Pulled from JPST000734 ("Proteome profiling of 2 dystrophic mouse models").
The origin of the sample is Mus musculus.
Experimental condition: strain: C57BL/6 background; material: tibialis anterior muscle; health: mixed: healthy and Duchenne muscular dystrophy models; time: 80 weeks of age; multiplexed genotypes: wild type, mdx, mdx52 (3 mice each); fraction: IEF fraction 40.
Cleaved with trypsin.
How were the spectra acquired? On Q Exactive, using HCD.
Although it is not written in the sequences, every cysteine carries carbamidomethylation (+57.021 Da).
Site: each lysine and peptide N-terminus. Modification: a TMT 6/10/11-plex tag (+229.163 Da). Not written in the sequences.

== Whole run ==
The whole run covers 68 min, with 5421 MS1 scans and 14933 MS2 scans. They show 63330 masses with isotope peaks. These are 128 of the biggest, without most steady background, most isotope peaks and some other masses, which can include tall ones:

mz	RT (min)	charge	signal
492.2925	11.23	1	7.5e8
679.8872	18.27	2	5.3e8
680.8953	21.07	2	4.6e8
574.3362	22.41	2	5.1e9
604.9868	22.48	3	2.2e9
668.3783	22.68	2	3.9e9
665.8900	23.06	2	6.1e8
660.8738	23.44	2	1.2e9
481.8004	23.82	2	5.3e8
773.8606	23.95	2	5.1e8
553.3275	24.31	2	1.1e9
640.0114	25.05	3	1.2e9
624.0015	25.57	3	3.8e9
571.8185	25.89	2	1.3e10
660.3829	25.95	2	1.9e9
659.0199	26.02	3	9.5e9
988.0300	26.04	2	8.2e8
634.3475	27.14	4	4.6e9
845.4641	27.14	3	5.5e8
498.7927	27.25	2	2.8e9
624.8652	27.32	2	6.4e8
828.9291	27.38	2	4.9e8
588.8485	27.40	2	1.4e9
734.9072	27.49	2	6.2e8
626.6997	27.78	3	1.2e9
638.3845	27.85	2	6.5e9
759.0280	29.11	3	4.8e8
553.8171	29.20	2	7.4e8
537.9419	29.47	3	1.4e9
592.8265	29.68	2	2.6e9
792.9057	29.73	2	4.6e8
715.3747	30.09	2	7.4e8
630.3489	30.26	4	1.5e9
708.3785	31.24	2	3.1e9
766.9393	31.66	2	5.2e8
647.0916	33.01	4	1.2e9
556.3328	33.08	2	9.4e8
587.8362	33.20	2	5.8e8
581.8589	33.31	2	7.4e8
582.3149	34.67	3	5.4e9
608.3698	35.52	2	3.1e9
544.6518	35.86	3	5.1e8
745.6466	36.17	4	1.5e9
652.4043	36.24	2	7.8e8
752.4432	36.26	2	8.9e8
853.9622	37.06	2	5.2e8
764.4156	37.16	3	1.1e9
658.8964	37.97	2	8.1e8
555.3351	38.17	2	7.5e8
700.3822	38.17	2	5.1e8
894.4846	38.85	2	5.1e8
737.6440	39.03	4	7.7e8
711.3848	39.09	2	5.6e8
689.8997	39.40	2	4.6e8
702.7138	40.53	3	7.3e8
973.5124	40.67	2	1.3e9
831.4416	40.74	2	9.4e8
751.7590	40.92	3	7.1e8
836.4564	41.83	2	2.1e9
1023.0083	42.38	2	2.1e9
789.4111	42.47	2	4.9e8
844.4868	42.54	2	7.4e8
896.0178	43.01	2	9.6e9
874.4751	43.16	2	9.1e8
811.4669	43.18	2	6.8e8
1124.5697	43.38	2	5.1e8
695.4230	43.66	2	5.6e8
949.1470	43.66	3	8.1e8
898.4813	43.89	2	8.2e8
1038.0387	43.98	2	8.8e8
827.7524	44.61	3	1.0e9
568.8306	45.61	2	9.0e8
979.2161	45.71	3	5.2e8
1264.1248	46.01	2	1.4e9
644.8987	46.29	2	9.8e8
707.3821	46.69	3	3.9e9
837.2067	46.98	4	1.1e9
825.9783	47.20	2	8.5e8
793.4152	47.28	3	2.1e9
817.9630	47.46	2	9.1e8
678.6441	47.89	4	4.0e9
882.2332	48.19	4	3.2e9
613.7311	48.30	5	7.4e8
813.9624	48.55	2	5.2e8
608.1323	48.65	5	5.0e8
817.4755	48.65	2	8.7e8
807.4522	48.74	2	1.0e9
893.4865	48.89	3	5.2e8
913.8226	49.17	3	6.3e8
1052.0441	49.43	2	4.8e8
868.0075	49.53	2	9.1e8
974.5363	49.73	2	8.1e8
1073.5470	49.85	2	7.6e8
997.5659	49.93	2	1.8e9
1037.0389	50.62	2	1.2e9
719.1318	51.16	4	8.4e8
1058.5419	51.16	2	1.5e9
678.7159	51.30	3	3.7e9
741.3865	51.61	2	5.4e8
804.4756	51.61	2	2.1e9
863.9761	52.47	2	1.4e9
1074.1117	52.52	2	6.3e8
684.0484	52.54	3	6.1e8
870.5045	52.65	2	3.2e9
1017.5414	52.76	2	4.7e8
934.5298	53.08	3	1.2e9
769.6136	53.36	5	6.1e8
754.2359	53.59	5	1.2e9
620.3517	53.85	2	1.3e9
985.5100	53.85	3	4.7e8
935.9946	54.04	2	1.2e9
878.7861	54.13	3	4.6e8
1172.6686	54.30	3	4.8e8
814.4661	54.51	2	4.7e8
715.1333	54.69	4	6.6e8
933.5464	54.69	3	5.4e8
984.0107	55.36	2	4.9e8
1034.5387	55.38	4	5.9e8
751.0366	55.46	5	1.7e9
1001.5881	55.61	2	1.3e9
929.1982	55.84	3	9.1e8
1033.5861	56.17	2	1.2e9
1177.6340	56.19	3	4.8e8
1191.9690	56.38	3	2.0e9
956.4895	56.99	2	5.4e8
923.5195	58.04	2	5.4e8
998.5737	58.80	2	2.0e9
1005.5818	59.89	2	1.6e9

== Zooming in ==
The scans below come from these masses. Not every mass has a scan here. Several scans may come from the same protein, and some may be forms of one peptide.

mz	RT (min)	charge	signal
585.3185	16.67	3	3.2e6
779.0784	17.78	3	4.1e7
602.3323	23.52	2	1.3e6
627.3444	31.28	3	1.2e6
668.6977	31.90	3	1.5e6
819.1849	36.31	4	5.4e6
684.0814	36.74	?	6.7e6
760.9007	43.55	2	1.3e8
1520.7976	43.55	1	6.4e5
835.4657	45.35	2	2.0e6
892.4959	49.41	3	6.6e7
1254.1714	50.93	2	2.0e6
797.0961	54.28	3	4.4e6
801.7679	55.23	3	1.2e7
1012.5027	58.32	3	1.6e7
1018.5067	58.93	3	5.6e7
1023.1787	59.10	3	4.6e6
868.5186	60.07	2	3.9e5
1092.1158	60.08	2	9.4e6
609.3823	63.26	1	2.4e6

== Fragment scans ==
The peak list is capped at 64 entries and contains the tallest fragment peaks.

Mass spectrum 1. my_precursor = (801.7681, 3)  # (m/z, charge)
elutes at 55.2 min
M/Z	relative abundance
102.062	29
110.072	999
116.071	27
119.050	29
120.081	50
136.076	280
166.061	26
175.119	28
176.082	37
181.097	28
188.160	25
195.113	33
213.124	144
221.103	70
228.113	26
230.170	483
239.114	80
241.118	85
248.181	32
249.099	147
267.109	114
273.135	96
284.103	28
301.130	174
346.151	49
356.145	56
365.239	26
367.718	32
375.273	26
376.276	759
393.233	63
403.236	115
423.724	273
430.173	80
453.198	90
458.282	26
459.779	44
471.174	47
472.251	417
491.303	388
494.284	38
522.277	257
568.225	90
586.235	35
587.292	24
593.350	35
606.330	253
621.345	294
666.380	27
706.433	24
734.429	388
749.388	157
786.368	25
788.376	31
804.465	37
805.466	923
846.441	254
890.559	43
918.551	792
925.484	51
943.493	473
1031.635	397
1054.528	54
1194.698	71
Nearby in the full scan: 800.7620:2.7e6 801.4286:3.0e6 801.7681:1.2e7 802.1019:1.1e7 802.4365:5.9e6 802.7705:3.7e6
What each peak is: 110.072: Imm-H; 805.466: b5; 918.551: b6; 376.276: y1; 230.170: cleaved tag; 943.493: y6; 472.251: y6++; 1031.635: b7; 491.303: y2; 734.429: b4; 621.345: b3; 136.076: Imm-Y; 423.724: y5++; 522.277: b2; 846.441: y5; 606.330: y3; 301.130: internal-YH; 749.388: y4; 249.099: internal-HE-H2O; 213.124: internal-PE[Methyl]-CO; 267.109: internal-HE; 273.135: internal-YH-CO; 453.198: internal-PPE[Methyl]D; 568.225: internal-PPE[Methyl]DD; 241.118: internal-PE[Methyl]; 430.173: internal-YHE; 239.114: internal-HE-CO; 1194.698: b8; 393.233: b1; 356.145: internal-PE[Methyl]D; 1054.528: y7-H2O; 925.484: y6-H2O; 471.174: internal-PE[Methyl]DD; 890.559: a6; 494.284: a2; 593.350: a3; 195.113: internal-PP; 666.380: b9++; 365.239: a1; 706.433: a4
Interpretation: YEVLALLYHEPPE[Methyl]DDK
Probability: 90%
Source protein: Calsequestrin-1 (Casq1, O09165)

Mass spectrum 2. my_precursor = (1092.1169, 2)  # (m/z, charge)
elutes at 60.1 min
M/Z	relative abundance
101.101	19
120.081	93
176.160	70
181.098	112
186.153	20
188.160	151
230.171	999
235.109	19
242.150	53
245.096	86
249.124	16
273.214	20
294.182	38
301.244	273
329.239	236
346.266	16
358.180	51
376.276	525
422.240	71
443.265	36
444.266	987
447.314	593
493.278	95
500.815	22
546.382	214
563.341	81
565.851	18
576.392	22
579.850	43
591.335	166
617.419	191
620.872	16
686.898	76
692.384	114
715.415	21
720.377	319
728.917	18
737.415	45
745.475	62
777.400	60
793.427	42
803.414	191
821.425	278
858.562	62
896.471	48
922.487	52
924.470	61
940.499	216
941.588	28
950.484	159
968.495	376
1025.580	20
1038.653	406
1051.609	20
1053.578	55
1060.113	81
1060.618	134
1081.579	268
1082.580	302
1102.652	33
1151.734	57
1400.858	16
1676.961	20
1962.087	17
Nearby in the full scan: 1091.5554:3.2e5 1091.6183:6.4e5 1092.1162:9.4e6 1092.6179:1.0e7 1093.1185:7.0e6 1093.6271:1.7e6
What each peak is: 230.171: cleaved tag; 444.266: b2; 447.314: y2; 376.276: y1; 1038.653: y8-CH4SO; 968.495: b6; 720.377: b4; 1082.580: b7 13C; 821.425: b5; 301.244: a1; 1081.579: b7; 329.239: b1; 940.499: a6; 546.382: y3; 617.419: y4; 803.414: b5-H2O; 591.335: b3; 950.484: b6-H2O; 1060.618: parent-CH4SO++ 13C; 692.384: a4; 120.081: Imm-F; 245.096: internal-PM[Oxidation]; 563.341: a3; 1060.113: parent-CH4SO++; 858.562: y6; 745.475: y5; 1151.734: y9-CH4SO; 1053.578: a7; 242.150: internal-LQ; 358.180: internal-LPM[Oxidation]; 793.427: a5; 1102.652: y8; 249.124: internal-TF
Interpretation: VDFETFLPM[Oxidation]LQAVAK
Probability: 99%
Source protein: Myosin light chain 6B (Myl6b, Q8CI43)

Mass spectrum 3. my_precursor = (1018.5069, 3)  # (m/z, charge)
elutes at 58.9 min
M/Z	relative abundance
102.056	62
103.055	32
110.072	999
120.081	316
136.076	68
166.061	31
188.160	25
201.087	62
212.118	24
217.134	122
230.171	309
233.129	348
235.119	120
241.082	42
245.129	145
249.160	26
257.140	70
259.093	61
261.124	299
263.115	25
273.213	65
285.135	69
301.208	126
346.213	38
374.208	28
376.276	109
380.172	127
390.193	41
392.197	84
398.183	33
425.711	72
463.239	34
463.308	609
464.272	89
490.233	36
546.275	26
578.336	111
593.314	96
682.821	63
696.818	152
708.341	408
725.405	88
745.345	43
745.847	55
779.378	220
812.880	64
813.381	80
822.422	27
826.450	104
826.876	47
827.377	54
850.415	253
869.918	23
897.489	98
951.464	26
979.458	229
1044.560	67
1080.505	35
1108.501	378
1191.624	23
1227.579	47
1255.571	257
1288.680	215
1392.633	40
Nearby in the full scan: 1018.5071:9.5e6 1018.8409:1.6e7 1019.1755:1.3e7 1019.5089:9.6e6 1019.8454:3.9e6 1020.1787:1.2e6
What each peak is: 110.072: Imm-H; 463.308: y2; 708.341: b4; 1108.501: b8; 233.129: internal-PY-CO; 120.081: Imm-F; 230.171: cleaved tag; 261.124: internal-PY; 1255.571: b9; 850.415: b6; 979.458: b7; 779.378: b5; 1288.680: y9; 696.818: b10++; 245.129: internal-PF; 301.208: b1; 217.134: internal-PF-CO; 235.119: internal-HP; 578.336: y3; 376.276: y1; 826.450: y5; 897.489: y6; 593.314: b3; 464.272: b2; 725.405: y4; 392.197: internal-PFF; 257.140: internal-FH-CO; 285.135: internal-FH; 136.076: Imm-Y; 1044.560: y7; 273.213: a1; 201.087: internal-AE; 102.056: Imm-E; 259.093: internal-EE; 745.847: b11++ 13C; 827.377: b12++ 13C; 826.876: b12++; 1227.579: a9; 745.345: b11++; 241.082: internal-EE-H2O; 1392.633: b10; 1080.505: a8; 398.183: internal-HPY; 374.208: internal-PYI; 822.422: a6; 951.464: a7; 1191.624: y8
Interpretation: AYEDAAEEFHPYIPFFATFDSK
Probability: 99%
Source protein: Calsequestrin-1 (Casq1, O09165)

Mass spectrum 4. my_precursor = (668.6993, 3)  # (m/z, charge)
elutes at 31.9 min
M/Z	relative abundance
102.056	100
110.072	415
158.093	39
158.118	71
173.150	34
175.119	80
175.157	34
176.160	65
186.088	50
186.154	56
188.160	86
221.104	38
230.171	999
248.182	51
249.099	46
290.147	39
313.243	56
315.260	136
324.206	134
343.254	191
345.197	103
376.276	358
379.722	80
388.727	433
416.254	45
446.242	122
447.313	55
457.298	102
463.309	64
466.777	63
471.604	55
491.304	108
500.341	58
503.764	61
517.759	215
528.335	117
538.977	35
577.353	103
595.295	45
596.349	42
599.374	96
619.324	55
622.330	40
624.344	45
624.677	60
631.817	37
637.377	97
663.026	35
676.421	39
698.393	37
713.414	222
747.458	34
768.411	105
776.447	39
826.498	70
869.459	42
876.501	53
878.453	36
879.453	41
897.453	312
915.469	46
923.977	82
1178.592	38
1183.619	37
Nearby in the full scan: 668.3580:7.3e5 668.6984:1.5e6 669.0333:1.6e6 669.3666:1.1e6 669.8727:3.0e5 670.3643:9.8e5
What each peak is: 230.171: cleaved tag; 388.727: y4++; 376.276: y1; 713.414: b5; 343.254: b1; 315.260: a1; 324.206: y3++; 446.242: y5++; 528.335: b3; 491.304: y2; 457.298: b2; 102.056: Imm-E; 599.374: b4; 379.722: y4-H2O++; 826.498: b6; 500.341: a3; 776.447: y4; 1178.592: y8; 663.026: parent-NH3+++
Interpretation: INAANIATDDERDK
Probability: 99%
Source protein: Sodium/potassium-transporting ATPase subunit beta-2 (Atp1b2, P14231)

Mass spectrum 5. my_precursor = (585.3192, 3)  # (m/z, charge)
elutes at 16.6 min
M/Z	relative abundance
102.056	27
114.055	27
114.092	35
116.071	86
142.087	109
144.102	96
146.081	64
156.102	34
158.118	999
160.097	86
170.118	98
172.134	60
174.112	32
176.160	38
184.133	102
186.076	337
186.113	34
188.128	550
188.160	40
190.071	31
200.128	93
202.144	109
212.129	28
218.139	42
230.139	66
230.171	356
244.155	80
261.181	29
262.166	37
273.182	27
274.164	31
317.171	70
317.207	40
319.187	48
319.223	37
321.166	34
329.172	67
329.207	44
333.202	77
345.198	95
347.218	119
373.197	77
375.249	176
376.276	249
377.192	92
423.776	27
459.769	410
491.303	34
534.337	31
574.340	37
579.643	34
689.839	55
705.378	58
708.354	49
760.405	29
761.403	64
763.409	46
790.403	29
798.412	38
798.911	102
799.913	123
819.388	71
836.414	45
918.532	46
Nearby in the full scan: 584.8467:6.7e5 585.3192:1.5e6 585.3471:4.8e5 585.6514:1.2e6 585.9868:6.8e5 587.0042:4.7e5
What each peak is: 459.769: b4++; 230.171: cleaved tag; 376.276: y1; 345.198: b1; 819.388: y5-NH3; 705.378: y8++; 689.839: b8++; 708.354: y4; 918.532: b4; 836.414: y5; 491.303: y2; 579.643: parent-NH3+++
Interpretation: DKTDQGCDK
Probability: 98%
Source protein: Ras GTPase-activating protein 4 (Rasa4, Q6PFQ7)

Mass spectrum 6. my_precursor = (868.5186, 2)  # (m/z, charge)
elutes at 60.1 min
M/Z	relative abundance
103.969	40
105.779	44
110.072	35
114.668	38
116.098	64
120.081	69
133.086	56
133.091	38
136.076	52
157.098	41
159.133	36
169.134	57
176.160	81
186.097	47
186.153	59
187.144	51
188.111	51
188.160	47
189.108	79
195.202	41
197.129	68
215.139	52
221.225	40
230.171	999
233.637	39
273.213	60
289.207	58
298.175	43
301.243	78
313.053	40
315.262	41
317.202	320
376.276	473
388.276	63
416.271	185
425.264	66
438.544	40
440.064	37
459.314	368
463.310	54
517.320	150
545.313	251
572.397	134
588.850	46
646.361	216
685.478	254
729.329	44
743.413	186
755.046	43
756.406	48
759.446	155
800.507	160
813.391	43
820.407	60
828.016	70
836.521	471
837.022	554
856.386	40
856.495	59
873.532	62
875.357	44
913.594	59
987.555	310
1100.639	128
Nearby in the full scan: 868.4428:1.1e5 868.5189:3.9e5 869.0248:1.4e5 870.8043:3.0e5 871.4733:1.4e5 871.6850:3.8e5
What each peak is: 230.171: cleaved tag; 837.022: parent-CH4SO++ 13C; 376.276: y1; 836.521: parent-CH4SO++; 459.314: y2-CH4SO; 317.202: b1; 987.555: b7; 685.478: y4-CH4SO; 545.313: b3; 646.361: b4; 416.271: b2; 800.507: y5-CH4SO; 759.446: b5; 517.320: a3; 572.397: y3-CH4SO; 1100.639: b8; 388.276: a2; 913.594: y6-CH4SO; 289.207: a1
Interpretation: SVETLLDLIM[Oxidation]K
Probability: 99%
Source protein: Ras-related protein Rab-27B (Rab27b, Q99P58)

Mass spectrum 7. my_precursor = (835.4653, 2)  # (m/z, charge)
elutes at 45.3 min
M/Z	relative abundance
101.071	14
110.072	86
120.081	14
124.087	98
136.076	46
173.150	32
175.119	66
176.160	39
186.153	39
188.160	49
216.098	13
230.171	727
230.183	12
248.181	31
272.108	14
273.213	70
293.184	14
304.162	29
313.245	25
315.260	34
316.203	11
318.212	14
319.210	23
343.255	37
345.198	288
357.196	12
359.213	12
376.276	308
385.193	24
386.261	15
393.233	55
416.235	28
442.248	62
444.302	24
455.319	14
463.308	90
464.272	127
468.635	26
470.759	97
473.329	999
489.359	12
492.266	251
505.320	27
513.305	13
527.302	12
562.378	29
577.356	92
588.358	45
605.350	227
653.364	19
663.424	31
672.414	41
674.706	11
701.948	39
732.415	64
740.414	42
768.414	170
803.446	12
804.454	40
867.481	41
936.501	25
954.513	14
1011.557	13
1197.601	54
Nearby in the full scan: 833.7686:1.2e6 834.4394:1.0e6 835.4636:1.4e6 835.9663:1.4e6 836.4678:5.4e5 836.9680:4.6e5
What each peak is: 473.329: y2; 230.171: cleaved tag; 376.276: y1; 345.198: b1; 492.266: b2; 605.350: b3; 768.414: b4; 464.272: a2; 577.356: a3; 1197.601: b8; 136.076: Imm-Y; 588.358: y3; 740.414: a4; 867.481: b5; 936.501: b6-H2O; 455.319: y2-H2O; 101.071: Imm-Q; 120.081: Imm-F; 954.513: b6; 216.098: internal-SQ; 803.446: y5
Interpretation: DFIYVSQDPK
Probability: 99%
Source protein: Trifunctional enzyme subunit beta, mitochondrial (Hadhb, Q99JY0)

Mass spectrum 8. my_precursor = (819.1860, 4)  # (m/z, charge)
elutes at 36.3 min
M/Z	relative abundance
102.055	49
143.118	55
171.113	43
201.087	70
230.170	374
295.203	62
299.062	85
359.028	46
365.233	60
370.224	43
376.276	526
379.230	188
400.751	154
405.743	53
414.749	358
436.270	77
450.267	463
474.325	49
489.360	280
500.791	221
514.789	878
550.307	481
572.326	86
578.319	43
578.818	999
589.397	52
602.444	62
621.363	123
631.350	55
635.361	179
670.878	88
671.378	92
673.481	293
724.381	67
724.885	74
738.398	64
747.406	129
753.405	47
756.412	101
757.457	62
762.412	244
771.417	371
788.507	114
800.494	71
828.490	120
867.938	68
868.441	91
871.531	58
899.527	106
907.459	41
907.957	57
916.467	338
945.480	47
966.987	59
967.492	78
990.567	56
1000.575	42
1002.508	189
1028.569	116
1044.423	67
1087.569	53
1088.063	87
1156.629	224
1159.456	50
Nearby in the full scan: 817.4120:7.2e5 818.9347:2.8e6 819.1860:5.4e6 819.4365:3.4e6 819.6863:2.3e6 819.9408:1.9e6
What each peak is: 578.818: b11++; 514.789: b9++; 376.276: y1; 550.307: b10++; 450.267: b8++; 230.170: cleaved tag; 414.749: b7++; 916.467: y15++; 673.481: y4; 489.360: y2; 1156.629: b11; 1002.508: y17++; 379.230: b6++; 635.361: b12++; 828.490: b7; 1028.569: b9; 788.507: y5; 899.527: b8; 671.378: b13++ 13C; 868.441: y24+++; 670.878: b13++; 1088.063: y19++ 13C; 967.492: y16++ 13C; 724.885: y11++ 13C; 800.494: a7; 201.087: internal-AE; 867.938: y14++; 724.381: y11++; 602.444: y3; 757.457: b6; 966.987: y16++; 871.531: a8; 907.957: y15-NH3++; 990.567: y7; 143.118: internal-GI-CO; 631.350: y9++; 1087.569: y19++; 405.743: b7-H2O++; 102.055: Imm-E; 171.113: internal-GI; 370.224: b6-H2O++; 1000.575: a9; 907.459: y15-H2O++
Interpretation: RAAAASAAEAGIATPGTEGERDSDDALLK as its M+1 isotope
Probability: 99%
Source protein: Isoform Rpn10B of 26S proteasome non-ATPase regulatory subunit 4 (Psmd4, O35226-2) (or a close relative)

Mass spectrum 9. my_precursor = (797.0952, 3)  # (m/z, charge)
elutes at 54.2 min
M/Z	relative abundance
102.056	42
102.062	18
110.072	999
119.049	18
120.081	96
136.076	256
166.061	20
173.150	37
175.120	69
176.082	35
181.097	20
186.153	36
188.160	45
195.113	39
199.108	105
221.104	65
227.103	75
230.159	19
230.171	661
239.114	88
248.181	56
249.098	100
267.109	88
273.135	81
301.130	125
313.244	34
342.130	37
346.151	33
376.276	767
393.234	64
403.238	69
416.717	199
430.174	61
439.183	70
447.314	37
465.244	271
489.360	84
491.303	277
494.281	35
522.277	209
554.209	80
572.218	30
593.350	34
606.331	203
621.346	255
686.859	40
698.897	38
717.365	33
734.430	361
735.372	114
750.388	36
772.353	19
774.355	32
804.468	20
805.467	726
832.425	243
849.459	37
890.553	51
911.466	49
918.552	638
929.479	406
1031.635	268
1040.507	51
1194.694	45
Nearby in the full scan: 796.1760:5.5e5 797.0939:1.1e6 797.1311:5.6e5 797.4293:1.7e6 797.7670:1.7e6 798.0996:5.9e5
Relative to scan 1, this peptide measures about 14.02 Da lighter. Shared peaks include scan 1's b4, b5, b6, b7, b8, y1, y2 and y3. Shifted by that mass, divided by the ion's charge: that scan's y4 to 735.372, y5 to 832.425, y5++ to 416.717, y6 to 929.479, y6++ to 465.244.
What each peak is: 110.072: Imm-H; 376.276: y1; 805.467: b5; 230.171: cleaved tag; 918.552: b6; 929.479: y6; 734.430: b4; 491.303: y2; 465.244: y6++; 1031.635: b7; 136.076: Imm-Y; 621.346: b3; 832.425: y5; 522.277: b2; 606.331: y3; 416.717: y5++; 301.130: internal-YH; 735.372: y4; 199.108: internal-EP-CO; 249.098: internal-HE-H2O; 239.114: internal-HE-CO; 267.109: internal-HE; 273.135: internal-YH-CO; 554.209: internal-PPEDD; 227.103: internal-EP; 439.183: internal-PPED; 393.234: b1; 430.174: internal-YHE; 890.553: a6; 1040.507: y7-H2O; 911.466: y6-H2O; 1194.694: b8; 102.056: Imm-E; 195.113: internal-PP; 342.130: internal-PED; 494.281: a2; 593.350: a3; 717.365: y4-H2O
Interpretation: YEVLALLYHEPPEDDK
Probability: 99%
Source protein: Calsequestrin-1 (Casq1, O09165)

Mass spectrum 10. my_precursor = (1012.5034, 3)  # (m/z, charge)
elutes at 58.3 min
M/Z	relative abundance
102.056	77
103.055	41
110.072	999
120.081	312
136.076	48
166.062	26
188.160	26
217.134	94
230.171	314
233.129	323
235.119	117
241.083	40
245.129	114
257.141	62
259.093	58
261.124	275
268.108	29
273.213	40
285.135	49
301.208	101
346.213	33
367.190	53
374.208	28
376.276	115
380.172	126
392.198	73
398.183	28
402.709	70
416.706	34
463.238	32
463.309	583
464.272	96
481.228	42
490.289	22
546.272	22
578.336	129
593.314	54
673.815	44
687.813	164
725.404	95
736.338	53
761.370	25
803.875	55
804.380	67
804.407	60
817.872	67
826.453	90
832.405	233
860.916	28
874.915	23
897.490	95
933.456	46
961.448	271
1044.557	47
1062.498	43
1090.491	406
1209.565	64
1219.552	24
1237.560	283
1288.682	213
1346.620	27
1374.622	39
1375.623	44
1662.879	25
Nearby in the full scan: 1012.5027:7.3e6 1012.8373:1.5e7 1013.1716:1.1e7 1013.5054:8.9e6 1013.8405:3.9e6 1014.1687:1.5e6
Against scan 3, the neutral mass is about 18.01 Da lighter. The peaks in common include scan 3's y1, y2, y3, y4, y5, y6, y7 and y9. Shifted by that mass: scan 3's b5 to 761.370, b6 to 832.405, b7 to 961.448, b8 to 1090.491, b9 to 1237.560.
What each peak is: 110.072: Imm-H; 463.309: y2; 1090.491: b8; 233.129: internal-PY-CO; 230.171: cleaved tag; 120.081: Imm-F; 1237.560: b9; 261.124: internal-PY; 961.448: b7; 832.405: b6; 1288.682: y9; 687.813: b10++; 578.336: y3; 235.119: internal-HP; 376.276: y1; 245.129: internal-PF; 301.208: b1; 464.272: b2; 897.490: y6; 725.404: y4; 217.134: internal-PF-CO; 826.453: y5; 102.056: Imm-E; 392.198: internal-PFF; 817.872: b12++; 1209.565: a9; 257.141: internal-FH-CO; 804.407: a6; 259.093: internal-EE; 593.314: b3; 736.338: b11++; 285.135: internal-FH; 136.076: Imm-Y; 1044.557: y7; 933.456: a7; 1375.623: b10 13C; 1062.498: a8; 241.083: internal-EE-H2O; 273.213: a1; 1374.622: b10; 463.238: internal-PFFA; 398.183: internal-HPY; 374.208: internal-PYI; 1346.620: a10; 761.370: b5; 1219.552: b9-H2O
Interpretation: AYED[Dehydrated]AAEEFHPYIPFFATFDSK
Probability: 85%
Source protein: Calsequestrin-1 (Casq1, O09165)

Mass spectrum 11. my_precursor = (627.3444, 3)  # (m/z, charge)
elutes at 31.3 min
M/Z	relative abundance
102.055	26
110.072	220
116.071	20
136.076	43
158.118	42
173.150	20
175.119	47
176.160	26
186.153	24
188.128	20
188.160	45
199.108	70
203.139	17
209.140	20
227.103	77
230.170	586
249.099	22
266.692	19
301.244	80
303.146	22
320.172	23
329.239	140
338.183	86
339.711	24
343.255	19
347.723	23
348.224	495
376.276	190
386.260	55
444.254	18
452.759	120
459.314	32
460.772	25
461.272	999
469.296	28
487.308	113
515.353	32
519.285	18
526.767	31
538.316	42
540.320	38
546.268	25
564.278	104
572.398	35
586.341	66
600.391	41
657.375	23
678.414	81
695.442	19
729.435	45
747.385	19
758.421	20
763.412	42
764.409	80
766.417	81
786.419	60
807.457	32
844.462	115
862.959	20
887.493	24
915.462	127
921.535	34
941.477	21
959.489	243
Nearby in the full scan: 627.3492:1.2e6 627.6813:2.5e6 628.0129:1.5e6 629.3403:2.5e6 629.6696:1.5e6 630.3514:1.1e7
What each peak is: 461.272: y5++; 230.170: cleaved tag; 348.224: y3++; 959.489: b7; 376.276: y1; 329.239: b1; 452.759: y5-NH3++; 844.462: b6; 487.308: b3; 678.414: y3-NH3; 301.244: a1; 227.103: internal-PE; 199.108: internal-PE-CO; 386.260: b2; 729.435: b5; 136.076: Imm-Y; 600.391: b4; 572.398: a4; 921.535: y5; 459.314: a3; 515.353: y2-NH3; 807.457: y4-NH3; 469.296: b3-H2O; 102.055: Imm-E; 546.268: internal-PEYR; 339.711: y3-NH3++; 320.172: internal-YR; 941.477: b7-H2O; 695.442: y3; 266.692: y2++
Interpretation: VGTIEDDPEYRK
Probability: 99%
Source protein: UPF3 regulator of nonsense transcripts homolog B (yeast) (Upf3b, Q3ULL6)

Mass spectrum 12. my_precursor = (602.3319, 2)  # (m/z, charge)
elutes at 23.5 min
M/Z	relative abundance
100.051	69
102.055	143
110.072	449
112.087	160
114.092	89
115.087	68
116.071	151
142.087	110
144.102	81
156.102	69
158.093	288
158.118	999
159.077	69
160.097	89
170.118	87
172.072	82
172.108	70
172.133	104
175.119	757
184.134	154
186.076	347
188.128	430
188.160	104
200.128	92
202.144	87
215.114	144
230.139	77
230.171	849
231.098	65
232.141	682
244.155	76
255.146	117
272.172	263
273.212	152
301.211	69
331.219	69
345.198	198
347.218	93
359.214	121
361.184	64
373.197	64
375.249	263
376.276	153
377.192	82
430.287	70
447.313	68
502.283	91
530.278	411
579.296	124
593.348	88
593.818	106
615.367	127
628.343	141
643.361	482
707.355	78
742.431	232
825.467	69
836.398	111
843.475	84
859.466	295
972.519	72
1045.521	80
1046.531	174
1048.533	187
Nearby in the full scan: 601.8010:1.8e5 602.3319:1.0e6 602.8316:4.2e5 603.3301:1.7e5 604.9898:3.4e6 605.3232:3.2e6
What each peak is: 230.171: cleaved tag; 175.119: y1; 232.141: y2; 643.361: b4; 530.278: b3; 859.466: y8; 158.093: y1-NH3; 742.431: b5; 345.198: b1; 112.087: Imm-R-NH3; 215.114: y2-NH3; 102.055: Imm-E; 615.367: a4; 593.818: parent-NH3++; 502.283: a3; 843.475: b6; 972.519: b7; 825.467: b6-H2O; 361.184: y3
Interpretation: DGQLVTEGR
Probability: 99%
Source protein: Obscurin (Obscn, A2AAJ9)

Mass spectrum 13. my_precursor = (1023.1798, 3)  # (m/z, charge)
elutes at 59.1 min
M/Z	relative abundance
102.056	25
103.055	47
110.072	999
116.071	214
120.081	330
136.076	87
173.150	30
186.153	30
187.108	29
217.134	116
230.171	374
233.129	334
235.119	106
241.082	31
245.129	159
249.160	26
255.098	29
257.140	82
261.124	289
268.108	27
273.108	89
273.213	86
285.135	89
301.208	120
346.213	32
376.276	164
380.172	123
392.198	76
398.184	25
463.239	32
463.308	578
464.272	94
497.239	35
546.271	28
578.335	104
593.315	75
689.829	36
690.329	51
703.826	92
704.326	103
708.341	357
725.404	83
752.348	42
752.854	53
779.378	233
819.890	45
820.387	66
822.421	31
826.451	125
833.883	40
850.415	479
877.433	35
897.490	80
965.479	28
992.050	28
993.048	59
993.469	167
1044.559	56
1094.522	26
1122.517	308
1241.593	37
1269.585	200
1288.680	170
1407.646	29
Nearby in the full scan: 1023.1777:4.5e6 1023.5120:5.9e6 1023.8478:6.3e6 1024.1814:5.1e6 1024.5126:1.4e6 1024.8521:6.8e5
Relative to scan 3, this peptide measures about 14.02 Da heavier. The peaks in common include that scan's y1, y2, y3, y4, y5, y6, y7 and y9. Moved by the same mass, divided by the ion's charge: that scan's b7 to 993.469, b8 to 1122.517, b9 to 1269.585, b10++ to 703.826, b11++ to 752.348.
What each peak is: 110.072: Imm-H; 463.308: y2; 850.415: b6; 230.171: cleaved tag; 708.341: b4; 233.129: internal-PY-CO; 120.081: Imm-F; 1122.517: b8; 261.124: internal-PY; 779.378: b5; 1269.585: b9; 1288.680: y9; 993.469: b7; 376.276: y1; 245.129: internal-PF; 826.451: y5; 301.208: b1; 217.134: internal-PF-CO; 235.119: internal-HP; 578.335: y3; 704.326: b10++ 13C; 464.272: b2; 703.826: b10++; 273.108: internal-E[Methyl]E; 285.135: internal-FH; 136.076: Imm-Y; 273.213: a1; 725.404: y4; 257.140: internal-FH-CO; 897.490: y6; 392.198: internal-PFF; 593.315: b3; 1044.559: y7; 752.854: b11++ 13C; 690.329: b4-H2O; 752.348: b11++; 833.883: b12++; 1241.593: a9; 822.421: a6; 255.098: internal-E[Methyl]E-H2O; 965.479: a7; 1094.522: a8; 102.056: Imm-E; 398.184: internal-HPY
Interpretation: AYEDAAE[Methyl]EFHPYIPFFATFDSK
Probability: 90%
Source protein: Calsequestrin-1 (Casq1, O09165)

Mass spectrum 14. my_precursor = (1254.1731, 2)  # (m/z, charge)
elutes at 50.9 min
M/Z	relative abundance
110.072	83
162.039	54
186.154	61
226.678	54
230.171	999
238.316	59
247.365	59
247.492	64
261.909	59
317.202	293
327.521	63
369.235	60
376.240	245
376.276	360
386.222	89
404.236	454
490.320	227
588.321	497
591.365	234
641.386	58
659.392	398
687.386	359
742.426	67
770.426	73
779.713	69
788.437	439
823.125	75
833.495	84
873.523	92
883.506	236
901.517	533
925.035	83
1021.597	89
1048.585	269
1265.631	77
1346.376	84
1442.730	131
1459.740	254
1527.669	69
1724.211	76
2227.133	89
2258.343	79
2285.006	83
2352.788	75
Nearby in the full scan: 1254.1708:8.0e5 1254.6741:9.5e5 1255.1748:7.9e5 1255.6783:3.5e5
What each peak is: 230.171: cleaved tag; 901.517: b7; 588.321: b4; 404.236: b2; 788.437: b6; 659.392: a5; 376.276: y1; 687.386: b5; 317.202: b1; 1048.585: b8; 1459.740: y11; 376.240: a2; 883.506: b7-H2O; 591.365: y3; 490.320: y2; 1442.730: y11-NH3; 873.523: a7; 386.222: b2-H2O; 833.495: y5; 1265.631: y9; 770.426: b6-H2O
Interpretation: SSPSVTLFPPSSEELETNK
Probability: 99%
Source protein: Ig lambda-1 chain C region (P01843)

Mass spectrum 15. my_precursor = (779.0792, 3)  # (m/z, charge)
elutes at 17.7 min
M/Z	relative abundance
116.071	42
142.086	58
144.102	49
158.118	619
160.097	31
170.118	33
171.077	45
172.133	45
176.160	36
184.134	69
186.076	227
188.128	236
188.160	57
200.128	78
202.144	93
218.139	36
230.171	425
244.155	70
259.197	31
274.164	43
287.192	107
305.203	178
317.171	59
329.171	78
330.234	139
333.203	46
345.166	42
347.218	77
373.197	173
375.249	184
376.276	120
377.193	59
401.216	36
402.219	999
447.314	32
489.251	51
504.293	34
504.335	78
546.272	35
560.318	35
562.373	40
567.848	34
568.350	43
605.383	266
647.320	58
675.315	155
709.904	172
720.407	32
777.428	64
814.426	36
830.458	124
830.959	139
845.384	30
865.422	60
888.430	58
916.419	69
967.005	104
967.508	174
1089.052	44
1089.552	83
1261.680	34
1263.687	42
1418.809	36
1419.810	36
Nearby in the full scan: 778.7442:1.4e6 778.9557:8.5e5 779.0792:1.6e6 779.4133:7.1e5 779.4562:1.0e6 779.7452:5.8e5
What each peak is: 402.219: b2; 230.171: cleaved tag; 967.508: y15++; 376.276: y1; 287.192: b1; 504.335: y2; 244.155: y2-NH3++; 865.422: y5; 489.251: b3; 546.272: b4; 259.197: a1
Interpretation: GDSGAPGKDGVAEPPQK, carrying a calcium ion in place of two protons (+37.947 Da) at an undetermined site
Probability: 40%
Source protein: Starch-binding domain-containing protein 1 (Stbd1, Q8C7E7), if the peptide is right

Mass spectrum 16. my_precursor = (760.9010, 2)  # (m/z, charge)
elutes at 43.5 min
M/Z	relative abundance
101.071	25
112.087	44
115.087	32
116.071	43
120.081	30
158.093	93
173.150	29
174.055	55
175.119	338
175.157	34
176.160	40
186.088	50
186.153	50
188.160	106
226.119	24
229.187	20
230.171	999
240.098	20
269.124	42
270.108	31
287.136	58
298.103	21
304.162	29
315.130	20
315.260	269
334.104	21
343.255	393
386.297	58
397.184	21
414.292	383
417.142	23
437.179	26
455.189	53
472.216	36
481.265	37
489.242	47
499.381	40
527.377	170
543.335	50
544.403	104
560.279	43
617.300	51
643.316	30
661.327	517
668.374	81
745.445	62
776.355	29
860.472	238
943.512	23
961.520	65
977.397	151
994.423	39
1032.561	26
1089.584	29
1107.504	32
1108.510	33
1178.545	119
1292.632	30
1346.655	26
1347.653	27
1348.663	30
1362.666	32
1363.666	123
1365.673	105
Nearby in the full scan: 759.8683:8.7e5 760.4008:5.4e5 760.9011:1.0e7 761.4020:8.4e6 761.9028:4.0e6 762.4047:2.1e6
What each peak is: 230.171: cleaved tag; 661.327: y6; 343.255: b1; 414.292: b2; 175.119: y1; 315.260: a1; 860.472: b5; 527.377: b3; 977.397: y8-NH3; 1178.545: y10; 158.093: y1-NH3; 961.520: b6; 745.445: b4; 386.297: a2; 287.136: y2-NH3; 186.088: internal-GQ; 489.242: y4; 112.087: Imm-R-NH3; 560.279: y5; 499.381: a3; 994.423: y8; 472.216: y4-NH3; 1108.510: y9 13C; 1107.504: y9; 643.316: y6-H2O; 304.162: y2; 1089.584: b8; 776.355: y7; 1032.561: b7; 101.071: Imm-Q; 943.512: b6-H2O; 334.104: internal-W[Dioxidation]D; 315.130: internal-GQE
Interpretation: LAIW[Dioxidation]DTAGQER
Probability: 90%
Source protein: Ras-related protein Rab-18 (Rab18, P35293) (or a close relative)

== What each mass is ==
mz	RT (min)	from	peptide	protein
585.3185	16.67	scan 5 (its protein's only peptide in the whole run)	DKTDQGCDK	Rasa4 (rests on one peptide)
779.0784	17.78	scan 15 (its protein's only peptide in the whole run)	GDSGAPGKDGVAEPPQK with a calcium ion in place of two protons (+37.947 Da) (unlocalised) (only a guess)	Stbd1, if the peptide is right (rests on one peptide)
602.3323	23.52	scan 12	DGQLVTEGR	Obscn
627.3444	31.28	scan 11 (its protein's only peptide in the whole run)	VGTIEDDPEYRK	Upf3b (rests on one peptide)
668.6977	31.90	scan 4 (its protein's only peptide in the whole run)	INAANIATDDERDK	Atp1b2 (rests on one peptide)
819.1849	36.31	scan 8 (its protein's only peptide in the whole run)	RAAAASAAEAGIATPGTEGERDSDDALLK as its M+1 isotope	Psmd4 (or a close relative) (rests on one peptide)
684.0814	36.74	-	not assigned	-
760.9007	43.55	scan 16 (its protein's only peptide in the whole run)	LAIW[Dioxidation]DTAGQER	Rab18 (or a close relative) (rests on one peptide)
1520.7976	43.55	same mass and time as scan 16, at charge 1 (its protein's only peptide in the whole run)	LAIW[Dioxidation]DTAGQER	Rab18 (or a close relative) (rests on one peptide)
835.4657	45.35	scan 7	DFIYVSQDPK	Hadhb
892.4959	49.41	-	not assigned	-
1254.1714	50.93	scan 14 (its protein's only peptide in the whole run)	SSPSVTLFPPSSEELETNK	Ig lambda-1 chain C region (P01843) (rests on one peptide)
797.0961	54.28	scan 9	YEVLALLYHEPPEDDK	Casq1
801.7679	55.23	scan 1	YEVLALLYHEPPE[Methyl]DDK	Casq1
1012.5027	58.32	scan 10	AYED[Dehydrated]AAEEFHPYIPFFATFDSK	Casq1
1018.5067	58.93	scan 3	AYEDAAEEFHPYIPFFATFDSK	Casq1
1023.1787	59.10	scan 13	AYEDAAE[Methyl]EFHPYIPFFATFDSK	Casq1
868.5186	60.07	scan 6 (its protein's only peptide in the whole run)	SVETLLDLIM[Oxidation]K	Rab27b (rests on one peptide)
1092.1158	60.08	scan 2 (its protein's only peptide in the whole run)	VDFETFLPM[Oxidation]LQAVAK	Myl6b (rests on one peptide)
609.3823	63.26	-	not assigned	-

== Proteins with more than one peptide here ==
- Scans 1, 3, 9, 10 and 13: 2 peptides of Calsequestrin-1 (Casq1, O09165). These scans cover residues 64-79 and 196-217 of its 405 residues.